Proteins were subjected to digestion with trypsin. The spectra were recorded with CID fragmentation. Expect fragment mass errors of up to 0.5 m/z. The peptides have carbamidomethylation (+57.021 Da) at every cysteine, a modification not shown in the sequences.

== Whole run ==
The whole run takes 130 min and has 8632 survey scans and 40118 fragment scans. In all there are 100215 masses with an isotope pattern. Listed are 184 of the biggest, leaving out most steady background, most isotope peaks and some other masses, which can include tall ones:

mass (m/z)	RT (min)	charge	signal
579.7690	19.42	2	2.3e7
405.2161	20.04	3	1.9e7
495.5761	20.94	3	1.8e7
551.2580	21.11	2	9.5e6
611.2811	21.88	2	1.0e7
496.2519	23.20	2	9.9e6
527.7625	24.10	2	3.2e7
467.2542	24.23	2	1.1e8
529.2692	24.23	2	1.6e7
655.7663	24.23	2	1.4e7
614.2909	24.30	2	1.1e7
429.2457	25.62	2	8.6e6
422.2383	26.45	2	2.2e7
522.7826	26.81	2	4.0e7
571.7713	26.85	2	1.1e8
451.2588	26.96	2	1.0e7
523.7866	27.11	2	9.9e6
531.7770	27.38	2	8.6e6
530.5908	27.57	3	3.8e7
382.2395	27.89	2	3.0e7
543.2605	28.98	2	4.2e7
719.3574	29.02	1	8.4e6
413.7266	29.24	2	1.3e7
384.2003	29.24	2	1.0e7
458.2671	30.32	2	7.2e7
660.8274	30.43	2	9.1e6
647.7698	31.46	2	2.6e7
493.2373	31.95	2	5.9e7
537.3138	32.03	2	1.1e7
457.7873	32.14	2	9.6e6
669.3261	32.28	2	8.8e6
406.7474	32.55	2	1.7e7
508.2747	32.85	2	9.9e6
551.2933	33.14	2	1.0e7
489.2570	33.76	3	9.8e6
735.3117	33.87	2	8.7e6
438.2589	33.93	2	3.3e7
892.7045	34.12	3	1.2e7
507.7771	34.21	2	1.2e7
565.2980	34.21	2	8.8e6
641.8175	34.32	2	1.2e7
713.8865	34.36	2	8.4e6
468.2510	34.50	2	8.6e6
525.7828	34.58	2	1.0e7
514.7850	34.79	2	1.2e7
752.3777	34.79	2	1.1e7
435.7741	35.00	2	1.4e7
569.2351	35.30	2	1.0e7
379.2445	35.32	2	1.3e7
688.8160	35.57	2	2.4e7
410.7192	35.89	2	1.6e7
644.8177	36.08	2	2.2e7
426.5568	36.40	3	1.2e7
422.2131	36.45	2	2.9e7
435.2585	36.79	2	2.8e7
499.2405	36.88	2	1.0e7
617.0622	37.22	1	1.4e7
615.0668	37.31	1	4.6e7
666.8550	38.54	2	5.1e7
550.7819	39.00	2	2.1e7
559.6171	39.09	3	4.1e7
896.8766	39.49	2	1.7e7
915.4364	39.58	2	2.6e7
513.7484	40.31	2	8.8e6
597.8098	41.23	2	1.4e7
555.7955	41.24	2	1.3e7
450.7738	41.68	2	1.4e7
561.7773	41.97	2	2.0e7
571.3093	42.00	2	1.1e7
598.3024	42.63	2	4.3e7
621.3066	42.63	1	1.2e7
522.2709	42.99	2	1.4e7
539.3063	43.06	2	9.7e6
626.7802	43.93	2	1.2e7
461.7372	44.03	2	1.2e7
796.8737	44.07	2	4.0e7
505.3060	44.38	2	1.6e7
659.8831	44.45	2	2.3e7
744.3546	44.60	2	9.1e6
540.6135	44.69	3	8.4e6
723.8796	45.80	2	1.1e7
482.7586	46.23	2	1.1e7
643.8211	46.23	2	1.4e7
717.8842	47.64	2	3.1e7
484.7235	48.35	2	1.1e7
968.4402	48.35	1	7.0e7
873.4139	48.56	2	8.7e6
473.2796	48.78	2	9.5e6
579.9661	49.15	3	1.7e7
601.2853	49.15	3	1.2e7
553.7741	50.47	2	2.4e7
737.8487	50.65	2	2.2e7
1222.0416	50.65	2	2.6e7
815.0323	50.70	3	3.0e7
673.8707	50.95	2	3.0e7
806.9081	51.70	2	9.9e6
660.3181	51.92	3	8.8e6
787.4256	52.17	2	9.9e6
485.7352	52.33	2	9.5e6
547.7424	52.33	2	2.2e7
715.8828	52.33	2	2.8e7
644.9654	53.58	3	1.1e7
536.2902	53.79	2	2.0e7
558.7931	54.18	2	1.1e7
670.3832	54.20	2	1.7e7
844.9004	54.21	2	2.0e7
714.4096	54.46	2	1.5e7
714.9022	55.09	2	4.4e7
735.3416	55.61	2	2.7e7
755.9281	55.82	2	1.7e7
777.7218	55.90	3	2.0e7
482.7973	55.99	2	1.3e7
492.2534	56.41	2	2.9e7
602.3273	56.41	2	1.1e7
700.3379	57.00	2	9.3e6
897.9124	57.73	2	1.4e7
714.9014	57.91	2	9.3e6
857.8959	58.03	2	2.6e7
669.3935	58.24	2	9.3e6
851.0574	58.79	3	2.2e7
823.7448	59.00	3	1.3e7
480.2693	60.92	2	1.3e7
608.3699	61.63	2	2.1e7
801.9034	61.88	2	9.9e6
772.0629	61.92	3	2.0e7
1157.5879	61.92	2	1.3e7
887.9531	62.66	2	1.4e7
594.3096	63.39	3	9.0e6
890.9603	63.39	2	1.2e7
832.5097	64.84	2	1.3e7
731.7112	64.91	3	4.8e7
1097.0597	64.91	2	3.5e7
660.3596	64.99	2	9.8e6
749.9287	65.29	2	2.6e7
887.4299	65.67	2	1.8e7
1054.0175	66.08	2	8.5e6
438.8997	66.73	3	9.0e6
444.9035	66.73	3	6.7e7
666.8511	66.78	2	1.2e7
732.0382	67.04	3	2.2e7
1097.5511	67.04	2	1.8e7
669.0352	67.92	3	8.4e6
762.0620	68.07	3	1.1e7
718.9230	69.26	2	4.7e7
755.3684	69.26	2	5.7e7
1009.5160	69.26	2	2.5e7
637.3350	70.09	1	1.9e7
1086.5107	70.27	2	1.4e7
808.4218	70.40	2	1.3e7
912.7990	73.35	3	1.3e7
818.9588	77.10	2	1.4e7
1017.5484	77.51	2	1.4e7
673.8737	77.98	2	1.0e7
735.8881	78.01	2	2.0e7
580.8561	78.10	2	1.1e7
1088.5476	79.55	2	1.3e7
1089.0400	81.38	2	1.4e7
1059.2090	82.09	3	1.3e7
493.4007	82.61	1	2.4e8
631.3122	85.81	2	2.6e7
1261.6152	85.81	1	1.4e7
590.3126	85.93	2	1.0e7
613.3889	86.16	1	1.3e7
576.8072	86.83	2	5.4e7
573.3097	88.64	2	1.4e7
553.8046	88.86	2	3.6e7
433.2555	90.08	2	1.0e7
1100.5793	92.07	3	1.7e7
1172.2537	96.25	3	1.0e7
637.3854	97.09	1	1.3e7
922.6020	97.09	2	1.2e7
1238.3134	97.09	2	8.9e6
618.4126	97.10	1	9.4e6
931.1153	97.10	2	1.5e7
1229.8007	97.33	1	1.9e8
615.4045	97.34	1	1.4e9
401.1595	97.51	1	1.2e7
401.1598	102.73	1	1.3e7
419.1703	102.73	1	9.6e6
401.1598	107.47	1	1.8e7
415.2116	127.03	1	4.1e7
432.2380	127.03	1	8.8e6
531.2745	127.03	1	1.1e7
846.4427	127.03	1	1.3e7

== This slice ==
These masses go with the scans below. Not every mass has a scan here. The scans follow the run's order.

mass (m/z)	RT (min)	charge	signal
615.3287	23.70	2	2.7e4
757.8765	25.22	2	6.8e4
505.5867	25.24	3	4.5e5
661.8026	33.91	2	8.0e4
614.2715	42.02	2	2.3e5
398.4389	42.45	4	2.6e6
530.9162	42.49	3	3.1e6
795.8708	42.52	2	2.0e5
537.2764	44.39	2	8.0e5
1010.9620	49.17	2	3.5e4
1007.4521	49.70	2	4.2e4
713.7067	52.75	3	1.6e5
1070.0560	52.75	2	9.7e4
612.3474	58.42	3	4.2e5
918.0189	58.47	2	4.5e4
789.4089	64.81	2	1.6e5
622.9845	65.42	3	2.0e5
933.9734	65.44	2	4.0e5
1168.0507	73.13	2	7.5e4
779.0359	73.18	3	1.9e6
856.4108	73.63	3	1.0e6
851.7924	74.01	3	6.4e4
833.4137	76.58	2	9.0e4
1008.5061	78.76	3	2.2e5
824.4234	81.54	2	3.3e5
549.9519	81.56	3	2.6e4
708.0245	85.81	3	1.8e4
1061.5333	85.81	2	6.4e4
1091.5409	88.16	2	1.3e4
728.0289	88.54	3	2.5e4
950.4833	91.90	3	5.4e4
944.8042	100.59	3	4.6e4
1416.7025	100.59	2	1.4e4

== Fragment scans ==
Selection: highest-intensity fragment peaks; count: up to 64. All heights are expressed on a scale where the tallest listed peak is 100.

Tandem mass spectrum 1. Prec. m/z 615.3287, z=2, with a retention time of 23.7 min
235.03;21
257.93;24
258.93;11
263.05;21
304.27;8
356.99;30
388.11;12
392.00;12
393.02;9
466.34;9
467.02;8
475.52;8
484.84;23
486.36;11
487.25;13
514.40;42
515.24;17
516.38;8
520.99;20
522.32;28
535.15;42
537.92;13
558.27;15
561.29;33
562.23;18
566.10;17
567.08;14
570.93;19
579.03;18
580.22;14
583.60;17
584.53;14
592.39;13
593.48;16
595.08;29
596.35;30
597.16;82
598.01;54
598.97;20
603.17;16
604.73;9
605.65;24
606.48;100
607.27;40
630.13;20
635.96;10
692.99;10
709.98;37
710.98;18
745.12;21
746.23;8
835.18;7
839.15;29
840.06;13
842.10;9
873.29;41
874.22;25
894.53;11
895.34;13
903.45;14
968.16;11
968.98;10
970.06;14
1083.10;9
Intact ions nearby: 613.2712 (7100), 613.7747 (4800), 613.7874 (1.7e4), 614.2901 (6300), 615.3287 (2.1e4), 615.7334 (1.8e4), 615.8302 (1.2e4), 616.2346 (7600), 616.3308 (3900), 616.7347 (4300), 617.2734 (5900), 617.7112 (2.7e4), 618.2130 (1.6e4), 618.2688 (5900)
Proposed peptide: DAAVQQTQQLK
Chance of being right: 95%
Labelled peaks: [(388.11, "y3"), (745.12, "y6"), (873.29, "y7"), (522.32, "y9 2+"), (257.93, "b3"), (356.99, "b4"), (467.02, "b5-H2O"), (595.08, "b6-H2O"), (606.48, "p-H2O 2+"), (746.23, "y6 M+1"), (874.22, "y7 M+1")]

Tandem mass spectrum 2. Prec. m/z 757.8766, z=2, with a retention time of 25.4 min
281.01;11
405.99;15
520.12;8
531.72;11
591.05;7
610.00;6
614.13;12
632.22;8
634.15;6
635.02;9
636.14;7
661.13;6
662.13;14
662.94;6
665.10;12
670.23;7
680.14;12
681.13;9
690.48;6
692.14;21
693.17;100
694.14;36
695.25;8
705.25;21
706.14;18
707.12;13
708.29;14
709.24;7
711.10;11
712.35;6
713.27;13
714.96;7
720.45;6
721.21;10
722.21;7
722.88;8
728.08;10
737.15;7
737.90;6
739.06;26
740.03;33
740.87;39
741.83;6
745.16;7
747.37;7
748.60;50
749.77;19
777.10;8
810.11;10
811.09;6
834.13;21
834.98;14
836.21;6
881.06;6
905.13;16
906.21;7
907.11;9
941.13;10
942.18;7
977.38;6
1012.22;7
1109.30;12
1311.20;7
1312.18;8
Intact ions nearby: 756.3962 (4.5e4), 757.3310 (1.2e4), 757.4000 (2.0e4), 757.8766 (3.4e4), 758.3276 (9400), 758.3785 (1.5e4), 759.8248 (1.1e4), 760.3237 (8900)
Proposed peptide: VSTNTAHVALDSN(+0.98)GK
Chance of being right: 90%
Labelled peaks: [(405.99, "y4"), (634.15, "y6"), (705.25, "y7"), (941.13, "y9"), (1012.22, "y10"), (614.13, "y12 2+"), (665.10, "y13 2+"), (708.29, "y14 2+"), (711.10, "b7"), (810.11, "b8"), (1109.30, "b11"), (693.17, "b7-H2O"), (977.38, "b10-NH3"), (748.60, "p-H2O 2+"), (694.14, "b7-H2O M+1"), (811.09, "b8 M+1"), (942.18, "y9 M+1")]

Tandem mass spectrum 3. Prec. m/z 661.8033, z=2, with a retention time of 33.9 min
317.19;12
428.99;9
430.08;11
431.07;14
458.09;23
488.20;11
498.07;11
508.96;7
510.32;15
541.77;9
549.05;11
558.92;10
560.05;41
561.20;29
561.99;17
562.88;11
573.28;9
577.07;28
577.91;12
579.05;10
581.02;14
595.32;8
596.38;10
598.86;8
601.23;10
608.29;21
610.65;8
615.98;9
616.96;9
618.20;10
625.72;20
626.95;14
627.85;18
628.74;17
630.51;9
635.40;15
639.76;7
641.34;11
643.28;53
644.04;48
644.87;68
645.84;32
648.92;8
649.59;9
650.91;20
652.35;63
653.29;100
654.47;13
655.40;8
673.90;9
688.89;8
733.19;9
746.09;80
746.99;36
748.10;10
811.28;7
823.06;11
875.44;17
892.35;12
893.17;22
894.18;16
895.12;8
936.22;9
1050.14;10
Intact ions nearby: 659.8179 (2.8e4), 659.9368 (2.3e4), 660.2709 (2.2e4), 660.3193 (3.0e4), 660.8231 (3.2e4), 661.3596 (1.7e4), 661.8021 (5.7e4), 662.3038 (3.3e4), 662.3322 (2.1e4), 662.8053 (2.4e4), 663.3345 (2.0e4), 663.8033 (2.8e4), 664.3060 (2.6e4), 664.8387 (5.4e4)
Proposed peptide: SLDNFGEENAAR
Chance of being right: 99%
Labelled peaks: [(431.07, "y4"), (560.05, "y5"), (746.09, "y7"), (893.17, "y8"), (618.20, "y11 2+"), (430.08, "b4"), (577.07, "b5"), (549.05, "a5"), (652.35, "p-H2O 2+"), (577.91, "b5 M+1"), (746.99, "y7 M+1")]

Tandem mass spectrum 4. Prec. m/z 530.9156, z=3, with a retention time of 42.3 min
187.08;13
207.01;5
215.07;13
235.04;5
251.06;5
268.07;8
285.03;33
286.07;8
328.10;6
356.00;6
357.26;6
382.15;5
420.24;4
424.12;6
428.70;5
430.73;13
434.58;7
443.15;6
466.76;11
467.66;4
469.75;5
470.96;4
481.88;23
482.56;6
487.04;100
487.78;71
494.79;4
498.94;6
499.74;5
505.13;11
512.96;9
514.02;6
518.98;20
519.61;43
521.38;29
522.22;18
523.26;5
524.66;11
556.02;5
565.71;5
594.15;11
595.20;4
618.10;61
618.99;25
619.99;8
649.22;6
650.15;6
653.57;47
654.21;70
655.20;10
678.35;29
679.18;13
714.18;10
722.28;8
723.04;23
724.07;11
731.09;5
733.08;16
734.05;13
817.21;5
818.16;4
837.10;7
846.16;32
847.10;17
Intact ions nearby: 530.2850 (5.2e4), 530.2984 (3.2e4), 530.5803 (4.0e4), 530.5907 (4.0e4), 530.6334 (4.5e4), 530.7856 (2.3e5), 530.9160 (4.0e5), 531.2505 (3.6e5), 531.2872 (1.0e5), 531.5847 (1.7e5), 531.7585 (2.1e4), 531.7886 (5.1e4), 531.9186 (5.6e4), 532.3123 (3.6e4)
Proposed peptide: FHAFDLHEGQFDK
Chance of being right: 98%
Labelled peaks: [(594.15, "y5"), (430.73, "y7 2+"), (487.04, "y8 2+"), (654.21, "y11 2+"), (722.28, "y12 2+"), (481.88, "y12 3+"), (285.03, "b2"), (356.00, "b3"), (731.09, "b6"), (434.58, "b7 2+"), (328.10, "a3"), (618.10, "b5 or y10 2+"), (723.04, "b12 2+ or y6"), (595.20, "y5 M+1")]

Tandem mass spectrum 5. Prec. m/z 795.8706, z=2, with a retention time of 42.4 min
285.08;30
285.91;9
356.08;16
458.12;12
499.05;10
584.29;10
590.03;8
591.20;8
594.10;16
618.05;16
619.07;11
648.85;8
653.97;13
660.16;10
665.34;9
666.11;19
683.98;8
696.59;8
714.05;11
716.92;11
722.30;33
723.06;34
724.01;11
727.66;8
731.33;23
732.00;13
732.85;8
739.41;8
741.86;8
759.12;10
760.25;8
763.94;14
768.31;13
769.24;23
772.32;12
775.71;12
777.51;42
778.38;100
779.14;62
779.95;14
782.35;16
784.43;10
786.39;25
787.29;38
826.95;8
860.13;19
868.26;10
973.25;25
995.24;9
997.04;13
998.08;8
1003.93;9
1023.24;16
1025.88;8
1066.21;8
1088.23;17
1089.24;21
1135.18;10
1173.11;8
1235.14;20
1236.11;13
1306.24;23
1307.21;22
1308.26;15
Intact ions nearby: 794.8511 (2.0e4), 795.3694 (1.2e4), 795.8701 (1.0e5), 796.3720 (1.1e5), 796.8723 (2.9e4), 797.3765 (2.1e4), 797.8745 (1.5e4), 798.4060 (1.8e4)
The same neutral mass as scan 4, in a different charge state and at about the same time. Recurring here: that scan's b2, b3, b6, y5 and y12 2+.
Proposed peptide: FHAFDLHEGQFDK
Chance of being right: 99%
Labelled peaks: [(594.10, "y5"), (723.06, "y6"), (860.13, "y7"), (973.25, "y8"), (1088.23, "y9"), (1235.14, "y10"), (1306.24, "y11"), (722.30, "y12 2+"), (285.08, "b2"), (356.08, "b3"), (618.05, "b5"), (731.33, "b6"), (868.26, "b7"), (590.03, "a5"), (724.01, "y6 M+1"), (1236.11, "y10 M+1"), (1307.21, "y11 M+1")]

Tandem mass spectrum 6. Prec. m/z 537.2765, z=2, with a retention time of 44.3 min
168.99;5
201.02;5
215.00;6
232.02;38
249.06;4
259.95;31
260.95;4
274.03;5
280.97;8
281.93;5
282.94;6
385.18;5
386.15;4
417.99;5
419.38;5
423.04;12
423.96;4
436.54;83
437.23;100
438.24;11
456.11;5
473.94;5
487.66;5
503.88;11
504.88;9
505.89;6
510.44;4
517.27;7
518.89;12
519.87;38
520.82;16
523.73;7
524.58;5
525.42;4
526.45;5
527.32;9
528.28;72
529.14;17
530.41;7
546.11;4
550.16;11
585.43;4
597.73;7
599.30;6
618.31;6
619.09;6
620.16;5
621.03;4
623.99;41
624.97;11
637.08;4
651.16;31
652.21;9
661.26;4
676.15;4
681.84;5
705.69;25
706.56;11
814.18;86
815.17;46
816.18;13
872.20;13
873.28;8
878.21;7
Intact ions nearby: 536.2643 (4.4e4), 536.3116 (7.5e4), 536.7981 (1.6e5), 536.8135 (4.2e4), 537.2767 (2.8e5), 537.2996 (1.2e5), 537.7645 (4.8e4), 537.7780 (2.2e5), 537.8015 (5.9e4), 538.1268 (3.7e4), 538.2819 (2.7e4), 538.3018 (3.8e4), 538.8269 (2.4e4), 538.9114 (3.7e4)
Proposed peptide: CVYTLYVR
Chance of being right: 75%
Competing matches: CVYTIYVR, 20%
Leucine and isoleucine cannot be told apart here.
Labelled peaks (best match): [(274.03, "y2"), (437.23, "y3"), (550.16, "y4"), (651.16, "y5"), (814.18, "y6"), (259.95, "b2"), (423.04, "b3"), (637.08, "b5"), (619.09, "b5-H2O"), (232.02, "a2"), (528.28, "p-H2O 2+"), (423.96, "b3 M+1"), (438.24, "y3 M+1"), (652.21, "y5 M+1"), (815.17, "y6 M+1")]

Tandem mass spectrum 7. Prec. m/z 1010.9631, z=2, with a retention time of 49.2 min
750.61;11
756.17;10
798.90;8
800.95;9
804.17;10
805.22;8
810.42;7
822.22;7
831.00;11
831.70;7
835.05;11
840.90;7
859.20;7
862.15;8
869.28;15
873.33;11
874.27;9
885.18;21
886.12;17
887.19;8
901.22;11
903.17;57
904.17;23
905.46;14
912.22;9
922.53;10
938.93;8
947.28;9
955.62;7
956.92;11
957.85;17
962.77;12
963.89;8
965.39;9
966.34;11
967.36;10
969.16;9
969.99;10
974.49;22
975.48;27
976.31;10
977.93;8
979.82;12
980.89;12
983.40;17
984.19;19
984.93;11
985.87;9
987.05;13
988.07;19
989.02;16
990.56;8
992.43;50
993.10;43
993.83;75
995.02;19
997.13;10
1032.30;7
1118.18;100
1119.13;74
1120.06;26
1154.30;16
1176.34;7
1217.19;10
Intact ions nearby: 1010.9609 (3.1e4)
Proposed peptide: TPVFTEEVPGENAEGEGMK
Chance of being right: 90%
Labelled peaks: [(1118.18, "y11"), (903.17, "b8 or y17-H2O 2+"), (1119.13, "y11 M+1")]

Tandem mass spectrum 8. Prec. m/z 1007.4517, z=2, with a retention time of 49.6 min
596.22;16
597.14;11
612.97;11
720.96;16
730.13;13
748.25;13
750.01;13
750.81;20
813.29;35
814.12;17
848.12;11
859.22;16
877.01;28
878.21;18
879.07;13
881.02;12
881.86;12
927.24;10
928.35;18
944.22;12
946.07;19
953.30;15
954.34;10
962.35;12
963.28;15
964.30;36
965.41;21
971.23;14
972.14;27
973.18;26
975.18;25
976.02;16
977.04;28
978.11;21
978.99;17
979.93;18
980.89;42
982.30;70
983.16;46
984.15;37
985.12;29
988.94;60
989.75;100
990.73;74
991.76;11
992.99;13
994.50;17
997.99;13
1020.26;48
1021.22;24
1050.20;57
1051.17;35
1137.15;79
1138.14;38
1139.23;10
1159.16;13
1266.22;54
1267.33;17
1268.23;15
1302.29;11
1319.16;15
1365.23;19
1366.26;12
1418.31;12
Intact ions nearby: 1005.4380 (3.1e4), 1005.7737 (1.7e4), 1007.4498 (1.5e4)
Proposed peptide: unidentified

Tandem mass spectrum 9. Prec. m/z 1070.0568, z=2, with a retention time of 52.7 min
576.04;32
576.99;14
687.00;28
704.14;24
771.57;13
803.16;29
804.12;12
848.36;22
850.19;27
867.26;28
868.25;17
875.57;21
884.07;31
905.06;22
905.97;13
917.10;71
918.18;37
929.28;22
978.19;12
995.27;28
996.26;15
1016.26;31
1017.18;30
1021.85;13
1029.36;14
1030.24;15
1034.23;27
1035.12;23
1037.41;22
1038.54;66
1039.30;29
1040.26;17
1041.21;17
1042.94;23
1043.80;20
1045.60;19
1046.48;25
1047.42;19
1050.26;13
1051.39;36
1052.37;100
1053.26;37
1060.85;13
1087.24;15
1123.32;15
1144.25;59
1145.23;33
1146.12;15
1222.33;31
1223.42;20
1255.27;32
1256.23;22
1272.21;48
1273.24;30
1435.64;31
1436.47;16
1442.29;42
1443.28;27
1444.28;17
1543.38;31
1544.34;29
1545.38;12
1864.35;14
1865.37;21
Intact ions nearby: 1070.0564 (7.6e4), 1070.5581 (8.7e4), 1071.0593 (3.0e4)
Proposed peptide: APISNLTGIQGAVNVQGEDQK
Chance of being right: 99%
Labelled peaks: [(576.04, "y5"), (704.14, "y6"), (803.16, "y7"), (917.10, "y8"), (1016.26, "y9"), (1087.24, "y10"), (1144.25, "y11"), (1272.21, "y12"), (1442.29, "y14"), (1543.38, "y15"), (929.28, "y18 2+"), (867.26, "b9"), (995.27, "b10"), (1052.37, "b11"), (1123.32, "b12"), (1222.33, "b13"), (1435.64, "b15"), (687.00, "y6-NH3"), (850.19, "b9-NH3"), (978.19, "b10-NH3"), (1034.23, "b11-H2O or y20 2+"), (1060.85, "p-H2O 2+"), (576.99, "y5 M+1"), (804.12, "y7 M+1"), (868.25, "b9 M+1"), (918.18, "y8 M+1"), (996.26, "b10 M+1"), (1053.26, "b11 M+1"), (1145.23, "y11 M+1"), (1223.42, "b13 M+1"), (1273.24, "y12 M+1"), (1436.47, "b15 M+1"), (1443.28, "y14 M+1"), (1544.34, "y15 M+1")]

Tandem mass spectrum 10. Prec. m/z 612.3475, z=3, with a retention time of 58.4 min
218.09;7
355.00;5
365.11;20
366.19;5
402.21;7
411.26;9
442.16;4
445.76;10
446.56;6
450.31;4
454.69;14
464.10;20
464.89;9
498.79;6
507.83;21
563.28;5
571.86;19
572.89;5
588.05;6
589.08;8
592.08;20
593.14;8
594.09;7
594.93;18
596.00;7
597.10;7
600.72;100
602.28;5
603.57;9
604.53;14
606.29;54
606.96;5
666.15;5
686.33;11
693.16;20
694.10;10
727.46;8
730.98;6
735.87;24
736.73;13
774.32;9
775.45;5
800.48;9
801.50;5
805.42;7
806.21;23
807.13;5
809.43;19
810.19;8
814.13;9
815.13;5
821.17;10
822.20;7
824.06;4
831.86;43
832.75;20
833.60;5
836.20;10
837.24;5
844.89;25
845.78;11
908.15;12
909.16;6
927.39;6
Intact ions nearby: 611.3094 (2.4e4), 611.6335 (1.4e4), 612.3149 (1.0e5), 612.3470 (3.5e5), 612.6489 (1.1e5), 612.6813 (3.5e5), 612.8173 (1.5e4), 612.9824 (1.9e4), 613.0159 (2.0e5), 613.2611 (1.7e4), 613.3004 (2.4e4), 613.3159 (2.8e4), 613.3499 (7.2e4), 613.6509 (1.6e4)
Proposed peptide: KLLSSLGDLSQTQVFAK
Chance of being right: 99%
Labelled peaks: [(218.09, "y2"), (365.11, "y3"), (464.10, "y4"), (592.08, "y5"), (693.16, "y6"), (821.17, "y7"), (411.26, "y7 2+"), (908.15, "y8"), (454.69, "y8 2+"), (597.10, "y11 2+"), (355.00, "b3"), (442.16, "b4"), (814.13, "b8"), (927.39, "b9"), (507.83, "b10 2+"), (571.86, "b11 2+"), (686.33, "b13 2+"), (735.87, "b14 2+"), (809.43, "b15 2+"), (844.89, "b16 2+ or y16-H2O 2+"), (606.29, "p-H2O 3+"), (366.19, "y3 M+1"), (593.14, "y5 M+1"), (694.10, "y6 M+1"), (815.13, "b8 M+1"), (909.16, "y8 M+1")]

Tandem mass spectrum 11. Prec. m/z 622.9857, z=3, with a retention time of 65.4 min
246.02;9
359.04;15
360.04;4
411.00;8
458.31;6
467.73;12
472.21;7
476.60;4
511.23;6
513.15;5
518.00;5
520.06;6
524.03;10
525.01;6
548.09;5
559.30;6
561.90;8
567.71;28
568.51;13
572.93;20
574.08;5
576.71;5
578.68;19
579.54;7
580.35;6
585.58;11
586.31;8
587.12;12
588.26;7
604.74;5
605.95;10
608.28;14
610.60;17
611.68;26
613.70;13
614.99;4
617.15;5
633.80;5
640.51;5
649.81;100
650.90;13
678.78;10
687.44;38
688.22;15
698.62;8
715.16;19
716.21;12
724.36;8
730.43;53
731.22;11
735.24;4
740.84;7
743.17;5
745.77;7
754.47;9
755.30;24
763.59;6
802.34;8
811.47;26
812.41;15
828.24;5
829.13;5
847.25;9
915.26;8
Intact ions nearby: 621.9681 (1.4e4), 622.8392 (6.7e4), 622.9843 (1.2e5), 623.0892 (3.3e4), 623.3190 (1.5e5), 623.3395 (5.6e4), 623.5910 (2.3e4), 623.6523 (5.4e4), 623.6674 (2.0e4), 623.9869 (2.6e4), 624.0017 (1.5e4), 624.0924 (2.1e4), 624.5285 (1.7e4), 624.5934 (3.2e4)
Proposed peptide: QQYTLCSASLQDIIAR
Chance of being right: 90%
Labelled peaks: [(246.02, "y2"), (359.04, "y3"), (472.21, "y4"), (587.12, "y5"), (715.16, "y6"), (828.24, "y7"), (915.26, "y8"), (458.31, "y8 2+"), (724.36, "y13 2+"), (476.60, "b8 2+"), (520.06, "b9 2+"), (576.71, "b10 2+"), (811.47, "b14 2+"), (847.25, "b15 2+"), (608.28, "y11-H2O 2+"), (467.73, "b8-H2O 2+"), (567.71, "b10-H2O 2+"), (360.04, "y3 M+1")]

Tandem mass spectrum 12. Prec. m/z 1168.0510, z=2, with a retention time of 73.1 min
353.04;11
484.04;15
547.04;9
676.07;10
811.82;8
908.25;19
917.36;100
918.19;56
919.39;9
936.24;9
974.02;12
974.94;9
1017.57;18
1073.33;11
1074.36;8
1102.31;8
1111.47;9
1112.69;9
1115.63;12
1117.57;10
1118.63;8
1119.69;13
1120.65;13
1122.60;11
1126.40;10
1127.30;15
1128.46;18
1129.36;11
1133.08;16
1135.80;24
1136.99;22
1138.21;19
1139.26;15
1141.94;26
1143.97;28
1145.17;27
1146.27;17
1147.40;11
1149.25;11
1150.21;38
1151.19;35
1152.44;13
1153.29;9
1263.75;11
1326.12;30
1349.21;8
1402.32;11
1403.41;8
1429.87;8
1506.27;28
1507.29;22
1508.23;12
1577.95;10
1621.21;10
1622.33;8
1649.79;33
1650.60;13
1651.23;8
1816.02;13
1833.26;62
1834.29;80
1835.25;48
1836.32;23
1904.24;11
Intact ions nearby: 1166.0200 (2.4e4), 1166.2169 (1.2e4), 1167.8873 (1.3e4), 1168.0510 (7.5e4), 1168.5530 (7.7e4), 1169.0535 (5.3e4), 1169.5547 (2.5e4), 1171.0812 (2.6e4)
Proposed peptide: GLMSIPDDGTTSSHFIEDWVK
Chance of being right: 99%
Labelled peaks: [(936.24, "y7"), (1073.33, "y8"), (811.82, "y14 2+"), (917.36, "y16 2+"), (974.02, "y17 2+"), (1017.57, "y18 2+"), (1074.36, "y8 M+1")]

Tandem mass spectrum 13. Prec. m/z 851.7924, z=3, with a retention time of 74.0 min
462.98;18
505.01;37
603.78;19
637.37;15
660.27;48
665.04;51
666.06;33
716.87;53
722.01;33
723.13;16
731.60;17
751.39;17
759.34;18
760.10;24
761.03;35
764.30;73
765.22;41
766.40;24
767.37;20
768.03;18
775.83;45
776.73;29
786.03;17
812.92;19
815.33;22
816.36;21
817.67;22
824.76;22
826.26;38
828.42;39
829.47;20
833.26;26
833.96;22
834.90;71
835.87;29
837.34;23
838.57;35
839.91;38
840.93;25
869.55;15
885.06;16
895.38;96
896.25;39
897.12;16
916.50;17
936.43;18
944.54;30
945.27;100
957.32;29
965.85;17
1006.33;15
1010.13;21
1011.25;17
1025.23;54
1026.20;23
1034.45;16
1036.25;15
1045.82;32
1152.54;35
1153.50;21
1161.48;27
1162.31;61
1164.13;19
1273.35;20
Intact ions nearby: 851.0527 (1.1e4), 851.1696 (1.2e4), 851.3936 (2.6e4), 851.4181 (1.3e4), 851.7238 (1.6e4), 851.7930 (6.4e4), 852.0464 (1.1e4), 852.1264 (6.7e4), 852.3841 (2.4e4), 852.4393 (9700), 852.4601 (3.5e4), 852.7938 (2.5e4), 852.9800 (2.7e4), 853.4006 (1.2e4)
Proposed peptide: VLLISAGASHSVALLSGNVVCSWGR
Chance of being right: 90%
Labelled peaks: [(505.01, "y4"), (665.04, "y5"), (764.30, "y6"), (1034.45, "y9"), (759.34, "y14 2+"), (1036.25, "b11"), (603.78, "b13 2+"), (660.27, "b14 2+"), (716.87, "b15 2+"), (895.38, "b19 2+"), (945.27, "b20 2+"), (1025.23, "b21 2+"), (1161.48, "b23 2+"), (765.22, "y6 M+1")]

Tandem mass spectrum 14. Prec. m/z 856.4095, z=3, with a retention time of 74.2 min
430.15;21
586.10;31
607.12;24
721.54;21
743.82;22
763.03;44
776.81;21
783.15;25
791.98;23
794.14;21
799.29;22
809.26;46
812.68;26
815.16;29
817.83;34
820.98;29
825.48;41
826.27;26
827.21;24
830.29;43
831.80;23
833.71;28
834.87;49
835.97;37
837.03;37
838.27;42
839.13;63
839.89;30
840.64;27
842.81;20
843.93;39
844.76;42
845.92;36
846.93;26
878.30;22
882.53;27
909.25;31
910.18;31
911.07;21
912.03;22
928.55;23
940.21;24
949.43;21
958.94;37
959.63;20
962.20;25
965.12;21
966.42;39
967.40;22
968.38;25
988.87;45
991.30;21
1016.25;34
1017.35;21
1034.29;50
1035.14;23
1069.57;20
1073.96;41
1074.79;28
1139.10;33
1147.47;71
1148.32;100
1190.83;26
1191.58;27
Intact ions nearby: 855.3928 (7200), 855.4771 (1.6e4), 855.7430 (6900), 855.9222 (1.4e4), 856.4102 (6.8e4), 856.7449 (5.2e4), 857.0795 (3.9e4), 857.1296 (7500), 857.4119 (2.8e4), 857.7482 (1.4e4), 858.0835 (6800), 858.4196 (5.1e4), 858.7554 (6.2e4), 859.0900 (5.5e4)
Proposed peptide: WSFDDVTVHDM(+15.99)ALGDYIGVSPVK
Chance of being right: 90%
Labelled peaks: [(430.15, "y4"), (586.10, "y6"), (1034.29, "y10"), (809.26, "y15 2+"), (909.25, "y17 2+"), (958.94, "y18 2+"), (1016.25, "y19 2+"), (1073.96, "y20 2+"), (1190.83, "y22 2+"), (991.30, "b17 2+"), (1069.57, "b19 2+"), (1147.47, "y11 or y21 2+"), (1035.14, "y10 M+1")]

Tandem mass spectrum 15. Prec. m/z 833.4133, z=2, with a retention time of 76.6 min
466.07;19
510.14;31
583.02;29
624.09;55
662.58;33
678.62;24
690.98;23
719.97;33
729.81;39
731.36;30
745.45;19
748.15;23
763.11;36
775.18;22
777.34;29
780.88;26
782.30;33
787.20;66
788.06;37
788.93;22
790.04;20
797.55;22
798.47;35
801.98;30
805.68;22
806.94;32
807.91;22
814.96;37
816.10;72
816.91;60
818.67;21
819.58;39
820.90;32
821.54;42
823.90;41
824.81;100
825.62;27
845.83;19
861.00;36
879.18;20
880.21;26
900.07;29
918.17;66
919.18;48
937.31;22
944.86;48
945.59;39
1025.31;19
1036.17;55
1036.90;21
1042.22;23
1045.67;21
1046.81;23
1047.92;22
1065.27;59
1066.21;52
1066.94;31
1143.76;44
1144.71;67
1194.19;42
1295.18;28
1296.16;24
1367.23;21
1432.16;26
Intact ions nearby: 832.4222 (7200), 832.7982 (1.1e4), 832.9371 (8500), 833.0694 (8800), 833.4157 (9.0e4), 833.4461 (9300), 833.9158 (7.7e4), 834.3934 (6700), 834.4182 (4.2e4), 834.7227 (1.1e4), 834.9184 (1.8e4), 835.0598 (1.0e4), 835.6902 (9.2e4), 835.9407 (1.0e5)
Proposed peptide: VSLATEFMYNYLSK
Chance of being right: 99%
Labelled peaks: [(510.14, "y4"), (624.09, "y5"), (787.20, "y6"), (918.17, "y7"), (1065.27, "y8"), (1194.19, "y9"), (748.15, "b7"), (879.18, "b8"), (1042.22, "b9"), (583.02, "b6-H2O"), (788.06, "y6 M+1"), (919.18, "y7 M+1")]

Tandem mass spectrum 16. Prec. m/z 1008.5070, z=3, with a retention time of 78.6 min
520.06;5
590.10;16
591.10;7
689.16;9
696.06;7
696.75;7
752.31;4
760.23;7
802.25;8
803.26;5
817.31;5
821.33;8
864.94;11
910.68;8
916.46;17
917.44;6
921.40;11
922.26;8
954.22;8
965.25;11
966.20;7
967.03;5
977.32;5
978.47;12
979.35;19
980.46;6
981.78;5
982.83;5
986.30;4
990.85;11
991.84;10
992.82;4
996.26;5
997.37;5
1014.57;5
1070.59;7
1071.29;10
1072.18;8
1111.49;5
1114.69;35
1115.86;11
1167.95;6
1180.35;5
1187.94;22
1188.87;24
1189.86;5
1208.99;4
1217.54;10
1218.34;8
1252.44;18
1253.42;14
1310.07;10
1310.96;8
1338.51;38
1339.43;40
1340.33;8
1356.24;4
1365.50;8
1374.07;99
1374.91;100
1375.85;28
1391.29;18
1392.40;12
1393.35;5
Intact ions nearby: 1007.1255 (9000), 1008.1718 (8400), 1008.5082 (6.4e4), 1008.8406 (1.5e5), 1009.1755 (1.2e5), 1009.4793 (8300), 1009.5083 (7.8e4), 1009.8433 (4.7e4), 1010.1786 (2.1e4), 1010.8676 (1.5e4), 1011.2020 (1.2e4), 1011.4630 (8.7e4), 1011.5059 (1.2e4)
Proposed peptide: YLAGDEFSLADLSHLPNSQYLVGGTEVK
Chance of being right: 99%
Labelled peaks: [(590.10, "y6"), (689.16, "y7"), (802.25, "y8"), (965.25, "y9"), (1180.35, "y11"), (1391.29, "y13"), (821.33, "y15 2+"), (864.94, "y16 2+"), (921.40, "y17 2+"), (1014.57, "y19 2+"), (1071.29, "y20 2+"), (1114.69, "y21 2+"), (1187.94, "y22 2+"), (1252.44, "y23 2+"), (1310.07, "y24 2+"), (1338.51, "y25 2+"), (1374.07, "y26 2+"), (916.46, "y26 3+"), (520.06, "b5"), (996.26, "b9"), (760.23, "b14 2+"), (1111.49, "b20 2+"), (1167.95, "b21 2+"), (1217.54, "b22 2+"), (591.10, "y6 M+1"), (803.26, "y8 M+1"), (966.20, "y9 M+1"), (1392.40, "y13 M+1")]

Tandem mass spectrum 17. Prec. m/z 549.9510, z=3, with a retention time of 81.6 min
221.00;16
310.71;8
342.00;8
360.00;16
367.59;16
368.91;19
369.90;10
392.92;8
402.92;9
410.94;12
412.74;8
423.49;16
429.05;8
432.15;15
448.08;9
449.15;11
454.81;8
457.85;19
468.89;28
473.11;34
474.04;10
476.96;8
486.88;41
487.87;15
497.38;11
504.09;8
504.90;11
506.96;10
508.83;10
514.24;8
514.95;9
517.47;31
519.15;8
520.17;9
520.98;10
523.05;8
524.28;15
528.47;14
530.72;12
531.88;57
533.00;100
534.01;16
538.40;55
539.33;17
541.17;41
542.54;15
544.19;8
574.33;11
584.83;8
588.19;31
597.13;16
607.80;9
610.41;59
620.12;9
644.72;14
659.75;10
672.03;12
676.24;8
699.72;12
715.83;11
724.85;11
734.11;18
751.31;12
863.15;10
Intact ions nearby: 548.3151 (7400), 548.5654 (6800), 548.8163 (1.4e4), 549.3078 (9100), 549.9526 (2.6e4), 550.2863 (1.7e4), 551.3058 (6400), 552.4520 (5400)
Proposed peptide: ELGEWGIENFLNVK
Chance of being right: 99%
Labelled peaks: [(360.00, "y3"), (473.11, "y4"), (620.12, "y5"), (734.11, "y6"), (863.15, "y7"), (432.15, "y7 2+"), (517.47, "y9 2+"), (610.41, "y10 2+"), (429.05, "b4"), (672.03, "b6"), (457.85, "b8 2+"), (588.19, "b10 2+"), (644.72, "b11 2+"), (342.00, "y3-H2O"), (597.13, "b5-H2O"), (474.04, "y4 M+1")]

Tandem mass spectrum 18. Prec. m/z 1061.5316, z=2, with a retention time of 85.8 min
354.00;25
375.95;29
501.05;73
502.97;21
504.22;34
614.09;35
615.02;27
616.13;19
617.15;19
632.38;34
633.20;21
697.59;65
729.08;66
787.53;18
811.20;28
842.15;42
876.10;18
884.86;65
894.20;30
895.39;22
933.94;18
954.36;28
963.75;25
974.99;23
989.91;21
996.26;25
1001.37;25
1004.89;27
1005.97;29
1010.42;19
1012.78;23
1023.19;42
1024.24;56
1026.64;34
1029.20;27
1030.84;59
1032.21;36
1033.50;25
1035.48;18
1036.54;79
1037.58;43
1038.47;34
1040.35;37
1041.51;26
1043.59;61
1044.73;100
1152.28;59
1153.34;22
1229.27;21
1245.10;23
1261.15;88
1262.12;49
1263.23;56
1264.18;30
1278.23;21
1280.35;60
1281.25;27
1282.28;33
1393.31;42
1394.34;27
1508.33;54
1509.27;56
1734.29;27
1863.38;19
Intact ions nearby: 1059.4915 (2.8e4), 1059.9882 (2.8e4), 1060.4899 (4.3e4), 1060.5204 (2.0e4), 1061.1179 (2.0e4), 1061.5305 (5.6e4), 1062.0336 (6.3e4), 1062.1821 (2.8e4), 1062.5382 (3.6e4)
Proposed peptide: (-17.03)-QLEFIDIQEEYVKDELK
Chance of being right: 99%
Labelled peaks: [(504.22, "y4"), (632.38, "y5"), (894.20, "y7"), (1023.19, "y8"), (1152.28, "y9"), (1280.35, "y10"), (1393.31, "y11"), (697.59, "y11 2+"), (1508.33, "y12"), (811.20, "y13 2+"), (884.86, "y14 2+"), (1005.97, "y16 2+"), (354.00, "b3"), (501.05, "b4"), (614.09, "b5"), (729.08, "b6"), (842.15, "b7"), (502.97, "y8-H2O 2+"), (895.39, "y7 M+1"), (1153.34, "y9 M+1"), (1281.25, "y10 M+1"), (1394.34, "y11 M+1")]

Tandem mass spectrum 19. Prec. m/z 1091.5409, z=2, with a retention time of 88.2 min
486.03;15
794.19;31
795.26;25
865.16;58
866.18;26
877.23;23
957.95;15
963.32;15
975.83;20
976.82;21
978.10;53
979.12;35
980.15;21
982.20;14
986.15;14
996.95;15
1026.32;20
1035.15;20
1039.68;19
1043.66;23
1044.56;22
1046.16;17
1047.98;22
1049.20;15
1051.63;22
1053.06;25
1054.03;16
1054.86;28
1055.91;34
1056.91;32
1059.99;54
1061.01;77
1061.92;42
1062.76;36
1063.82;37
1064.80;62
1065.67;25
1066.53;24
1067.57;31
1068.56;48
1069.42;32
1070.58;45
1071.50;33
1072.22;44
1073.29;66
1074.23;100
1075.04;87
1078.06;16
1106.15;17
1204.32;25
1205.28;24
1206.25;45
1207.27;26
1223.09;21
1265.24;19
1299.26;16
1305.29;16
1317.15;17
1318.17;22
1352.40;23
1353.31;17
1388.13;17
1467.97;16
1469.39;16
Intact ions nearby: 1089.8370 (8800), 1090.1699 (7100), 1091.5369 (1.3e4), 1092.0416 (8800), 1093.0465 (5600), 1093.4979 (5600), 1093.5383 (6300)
Proposed peptide: PSWDVEYVEVIAFTDNAVK
Chance of being right: 65%
Competing matches: another sequence or form, 35%
Labelled peaks: [(794.19, "y7"), (865.16, "y8"), (978.10, "y9"), (1206.25, "y11"), (1305.29, "y12"), (486.03, "b4"), (877.23, "b7"), (1204.32, "b10"), (1299.26, "b11-H2O"), (866.18, "y8 M+1"), (979.12, "y9 M+1"), (1207.27, "y11 M+1")]

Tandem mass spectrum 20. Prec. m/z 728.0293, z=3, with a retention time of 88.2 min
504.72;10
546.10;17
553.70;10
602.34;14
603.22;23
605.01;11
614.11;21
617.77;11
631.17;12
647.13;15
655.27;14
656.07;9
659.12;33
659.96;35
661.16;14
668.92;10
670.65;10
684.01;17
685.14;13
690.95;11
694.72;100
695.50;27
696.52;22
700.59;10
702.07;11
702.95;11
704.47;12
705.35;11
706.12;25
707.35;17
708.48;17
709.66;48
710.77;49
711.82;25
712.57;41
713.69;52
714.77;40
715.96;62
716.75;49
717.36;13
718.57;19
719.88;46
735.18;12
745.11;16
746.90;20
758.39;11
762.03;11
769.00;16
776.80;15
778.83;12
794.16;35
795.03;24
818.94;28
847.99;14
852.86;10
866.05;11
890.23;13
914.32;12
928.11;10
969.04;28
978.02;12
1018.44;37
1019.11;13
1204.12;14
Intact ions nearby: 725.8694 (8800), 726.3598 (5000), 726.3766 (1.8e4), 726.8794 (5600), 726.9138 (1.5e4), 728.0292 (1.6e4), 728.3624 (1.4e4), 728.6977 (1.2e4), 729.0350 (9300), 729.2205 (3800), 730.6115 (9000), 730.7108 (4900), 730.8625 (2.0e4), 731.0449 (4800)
Proposed peptide: PSWDVEYVEVIAFTDNAVK
Chance of being right: 85%
Competing matches: another sequence or form, 15%
Labelled peaks: [(546.10, "y5"), (794.16, "y7"), (735.18, "y13 2+"), (659.12, "b11 2+"), (694.72, "b12 2+"), (818.94, "b14 2+"), (969.04, "b17 2+"), (1018.44, "b18 2+")]

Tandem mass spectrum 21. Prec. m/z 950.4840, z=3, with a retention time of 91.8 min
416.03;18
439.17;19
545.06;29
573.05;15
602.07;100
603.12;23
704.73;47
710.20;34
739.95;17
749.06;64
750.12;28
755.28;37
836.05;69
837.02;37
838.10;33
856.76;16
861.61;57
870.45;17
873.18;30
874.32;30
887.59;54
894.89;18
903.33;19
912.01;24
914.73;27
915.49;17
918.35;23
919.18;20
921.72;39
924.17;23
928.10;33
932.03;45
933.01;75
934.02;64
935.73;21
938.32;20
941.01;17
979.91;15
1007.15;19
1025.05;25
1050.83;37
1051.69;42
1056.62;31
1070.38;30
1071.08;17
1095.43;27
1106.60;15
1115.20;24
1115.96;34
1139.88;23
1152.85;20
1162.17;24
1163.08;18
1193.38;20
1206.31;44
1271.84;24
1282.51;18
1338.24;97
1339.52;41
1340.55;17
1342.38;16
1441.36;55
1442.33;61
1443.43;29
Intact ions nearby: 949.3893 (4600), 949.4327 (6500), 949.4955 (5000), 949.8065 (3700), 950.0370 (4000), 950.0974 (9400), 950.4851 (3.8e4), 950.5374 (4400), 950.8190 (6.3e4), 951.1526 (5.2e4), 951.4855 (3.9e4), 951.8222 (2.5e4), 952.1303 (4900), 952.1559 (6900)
Proposed peptide: GNPGISALYDQLLVSEDLQSFGEQLR
Chance of being right: 90%
Labelled peaks: [(416.03, "y3"), (545.06, "y4"), (602.07, "y5"), (749.06, "y6"), (836.05, "y7"), (704.73, "y12 2+"), (1070.38, "y18 2+"), (1162.17, "y20 2+"), (1206.31, "y21 2+"), (1339.52, "y24 2+"), (710.20, "b8"), (873.18, "b9"), (1342.38, "b13"), (1441.36, "b14"), (1007.15, "b19 2+"), (1050.83, "b20 2+"), (1152.85, "b22 2+"), (1338.24, "b25 2+"), (979.91, "y17-H2O 2+"), (603.12, "y5 M+1"), (750.12, "y6 M+1"), (837.02, "y7 M+1"), (1442.33, "b14 M+1")]

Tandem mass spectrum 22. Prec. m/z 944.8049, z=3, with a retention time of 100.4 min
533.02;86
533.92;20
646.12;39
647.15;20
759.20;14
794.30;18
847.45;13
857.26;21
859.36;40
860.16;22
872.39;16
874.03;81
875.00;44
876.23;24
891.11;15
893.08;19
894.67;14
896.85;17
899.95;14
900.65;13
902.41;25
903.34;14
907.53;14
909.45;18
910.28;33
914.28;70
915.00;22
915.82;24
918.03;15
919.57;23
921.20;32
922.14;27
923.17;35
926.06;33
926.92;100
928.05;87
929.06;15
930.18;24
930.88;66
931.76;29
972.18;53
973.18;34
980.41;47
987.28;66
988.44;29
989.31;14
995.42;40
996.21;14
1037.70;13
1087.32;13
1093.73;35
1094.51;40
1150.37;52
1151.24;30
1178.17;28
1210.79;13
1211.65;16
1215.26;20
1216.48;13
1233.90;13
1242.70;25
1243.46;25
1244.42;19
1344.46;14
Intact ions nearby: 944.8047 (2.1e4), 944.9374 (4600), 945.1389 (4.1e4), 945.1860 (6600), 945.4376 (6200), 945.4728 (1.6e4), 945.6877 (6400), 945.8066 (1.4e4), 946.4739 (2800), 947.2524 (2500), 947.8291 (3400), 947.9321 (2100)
Proposed peptide: AYLPVTDVLGGEEVDTWIDILNEDR
Chance of being right: 99%
Labelled peaks: [(533.02, "y4"), (646.12, "y5"), (759.20, "y6"), (987.28, "y8"), (902.41, "y15 2+"), (930.88, "y16 2+"), (1094.51, "y19 2+"), (859.36, "b8"), (972.18, "b9"), (1215.26, "b12"), (1344.46, "b13"), (923.17, "b17 2+"), (980.41, "b18 2+"), (1037.70, "b19 2+"), (1093.73, "b20 2+"), (1150.37, "b21 2+"), (857.26, "y7-NH3"), (914.28, "b17-H2O 2+"), (874.03, "y14 2+ or y7"), (533.92, "y4 M+1"), (647.15, "y5 M+1"), (860.16, "b8 M+1"), (973.18, "b9 M+1"), (988.44, "y8 M+1")]

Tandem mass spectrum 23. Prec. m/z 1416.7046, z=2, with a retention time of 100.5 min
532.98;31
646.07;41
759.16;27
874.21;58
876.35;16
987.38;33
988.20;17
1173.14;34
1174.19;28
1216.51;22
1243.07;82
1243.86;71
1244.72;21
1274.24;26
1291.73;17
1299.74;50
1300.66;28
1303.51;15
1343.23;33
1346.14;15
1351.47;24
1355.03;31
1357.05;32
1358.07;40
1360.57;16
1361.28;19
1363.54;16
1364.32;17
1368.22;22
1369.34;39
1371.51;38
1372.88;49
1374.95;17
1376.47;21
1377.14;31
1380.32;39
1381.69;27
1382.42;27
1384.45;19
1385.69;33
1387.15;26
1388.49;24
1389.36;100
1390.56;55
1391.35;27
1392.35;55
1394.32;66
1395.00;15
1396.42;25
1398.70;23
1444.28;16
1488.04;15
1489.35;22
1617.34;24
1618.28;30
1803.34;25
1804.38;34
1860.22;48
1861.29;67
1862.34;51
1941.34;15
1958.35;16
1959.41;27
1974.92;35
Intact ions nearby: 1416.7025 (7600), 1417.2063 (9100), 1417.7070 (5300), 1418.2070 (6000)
Same neutral mass as scan 22, in a different charge state and at about the same time. Shared peaks include that scan's y4, y5, y6 and y8.
Proposed peptide: AYLPVTDVLGGEEVDTWIDILNEDR
Chance of being right: 99%
Labelled peaks: [(532.98, "y4"), (646.07, "y5"), (759.16, "y6"), (874.21, "y7"), (987.38, "y8"), (1173.14, "y9"), (1274.24, "y10"), (1389.36, "y11"), (1617.34, "y13"), (1243.07, "y22 2+"), (1299.74, "y23 2+"), (988.20, "y8 M+1"), (1174.19, "y9 M+1"), (1390.56, "y11 M+1"), (1618.28, "y13 M+1")]

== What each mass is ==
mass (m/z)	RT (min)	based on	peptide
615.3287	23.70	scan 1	DAAVQQTQQLK
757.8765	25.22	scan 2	VSTNTAHVALDSN(+0.98)GK
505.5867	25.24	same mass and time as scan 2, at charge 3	VSTNTAHVALDSN(+0.98)GK
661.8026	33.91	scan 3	SLDNFGEENAAR
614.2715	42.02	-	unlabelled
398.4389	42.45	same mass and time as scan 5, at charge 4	FHAFDLHEGQFDK
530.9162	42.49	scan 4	FHAFDLHEGQFDK
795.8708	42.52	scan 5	FHAFDLHEGQFDK
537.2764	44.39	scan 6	CVYTLYVR (I or L uncertain)
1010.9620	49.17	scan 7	TPVFTEEVPGENAEGEGMK
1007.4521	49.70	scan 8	unlabelled
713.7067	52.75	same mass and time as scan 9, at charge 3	APISNLTGIQGAVNVQGEDQK
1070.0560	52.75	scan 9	APISNLTGIQGAVNVQGEDQK
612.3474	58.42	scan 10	KLLSSLGDLSQTQVFAK
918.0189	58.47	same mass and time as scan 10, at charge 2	KLLSSLGDLSQTQVFAK
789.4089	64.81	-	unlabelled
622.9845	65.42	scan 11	QQYTLCSASLQDIIAR
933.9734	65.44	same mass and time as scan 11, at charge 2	QQYTLCSASLQDIIAR
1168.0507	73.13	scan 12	GLMSIPDDGTTSSHFIEDWVK
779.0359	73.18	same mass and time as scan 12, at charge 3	GLMSIPDDGTTSSHFIEDWVK
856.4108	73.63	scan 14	WSFDDVTVHDM(+15.99)ALGDYIGVSPVK
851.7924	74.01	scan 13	VLLISAGASHSVALLSGNVVCSWGR
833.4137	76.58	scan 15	VSLATEFMYNYLSK
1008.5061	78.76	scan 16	YLAGDEFSLADLSHLPNSQYLVGGTEVK
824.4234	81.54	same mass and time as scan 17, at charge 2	ELGEWGIENFLNVK
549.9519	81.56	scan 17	ELGEWGIENFLNVK
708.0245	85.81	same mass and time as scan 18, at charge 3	(-17.03)-QLEFIDIQEEYVKDELK
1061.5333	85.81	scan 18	(-17.03)-QLEFIDIQEEYVKDELK
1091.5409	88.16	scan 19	PSWDVEYVEVIAFTDNAVK (uncertain)
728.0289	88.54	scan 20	PSWDVEYVEVIAFTDNAVK
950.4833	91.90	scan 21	GNPGISALYDQLLVSEDLQSFGEQLR
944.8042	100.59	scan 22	AYLPVTDVLGGEEVDTWIDILNEDR
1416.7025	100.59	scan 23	AYLPVTDVLGGEEVDTWIDILNEDR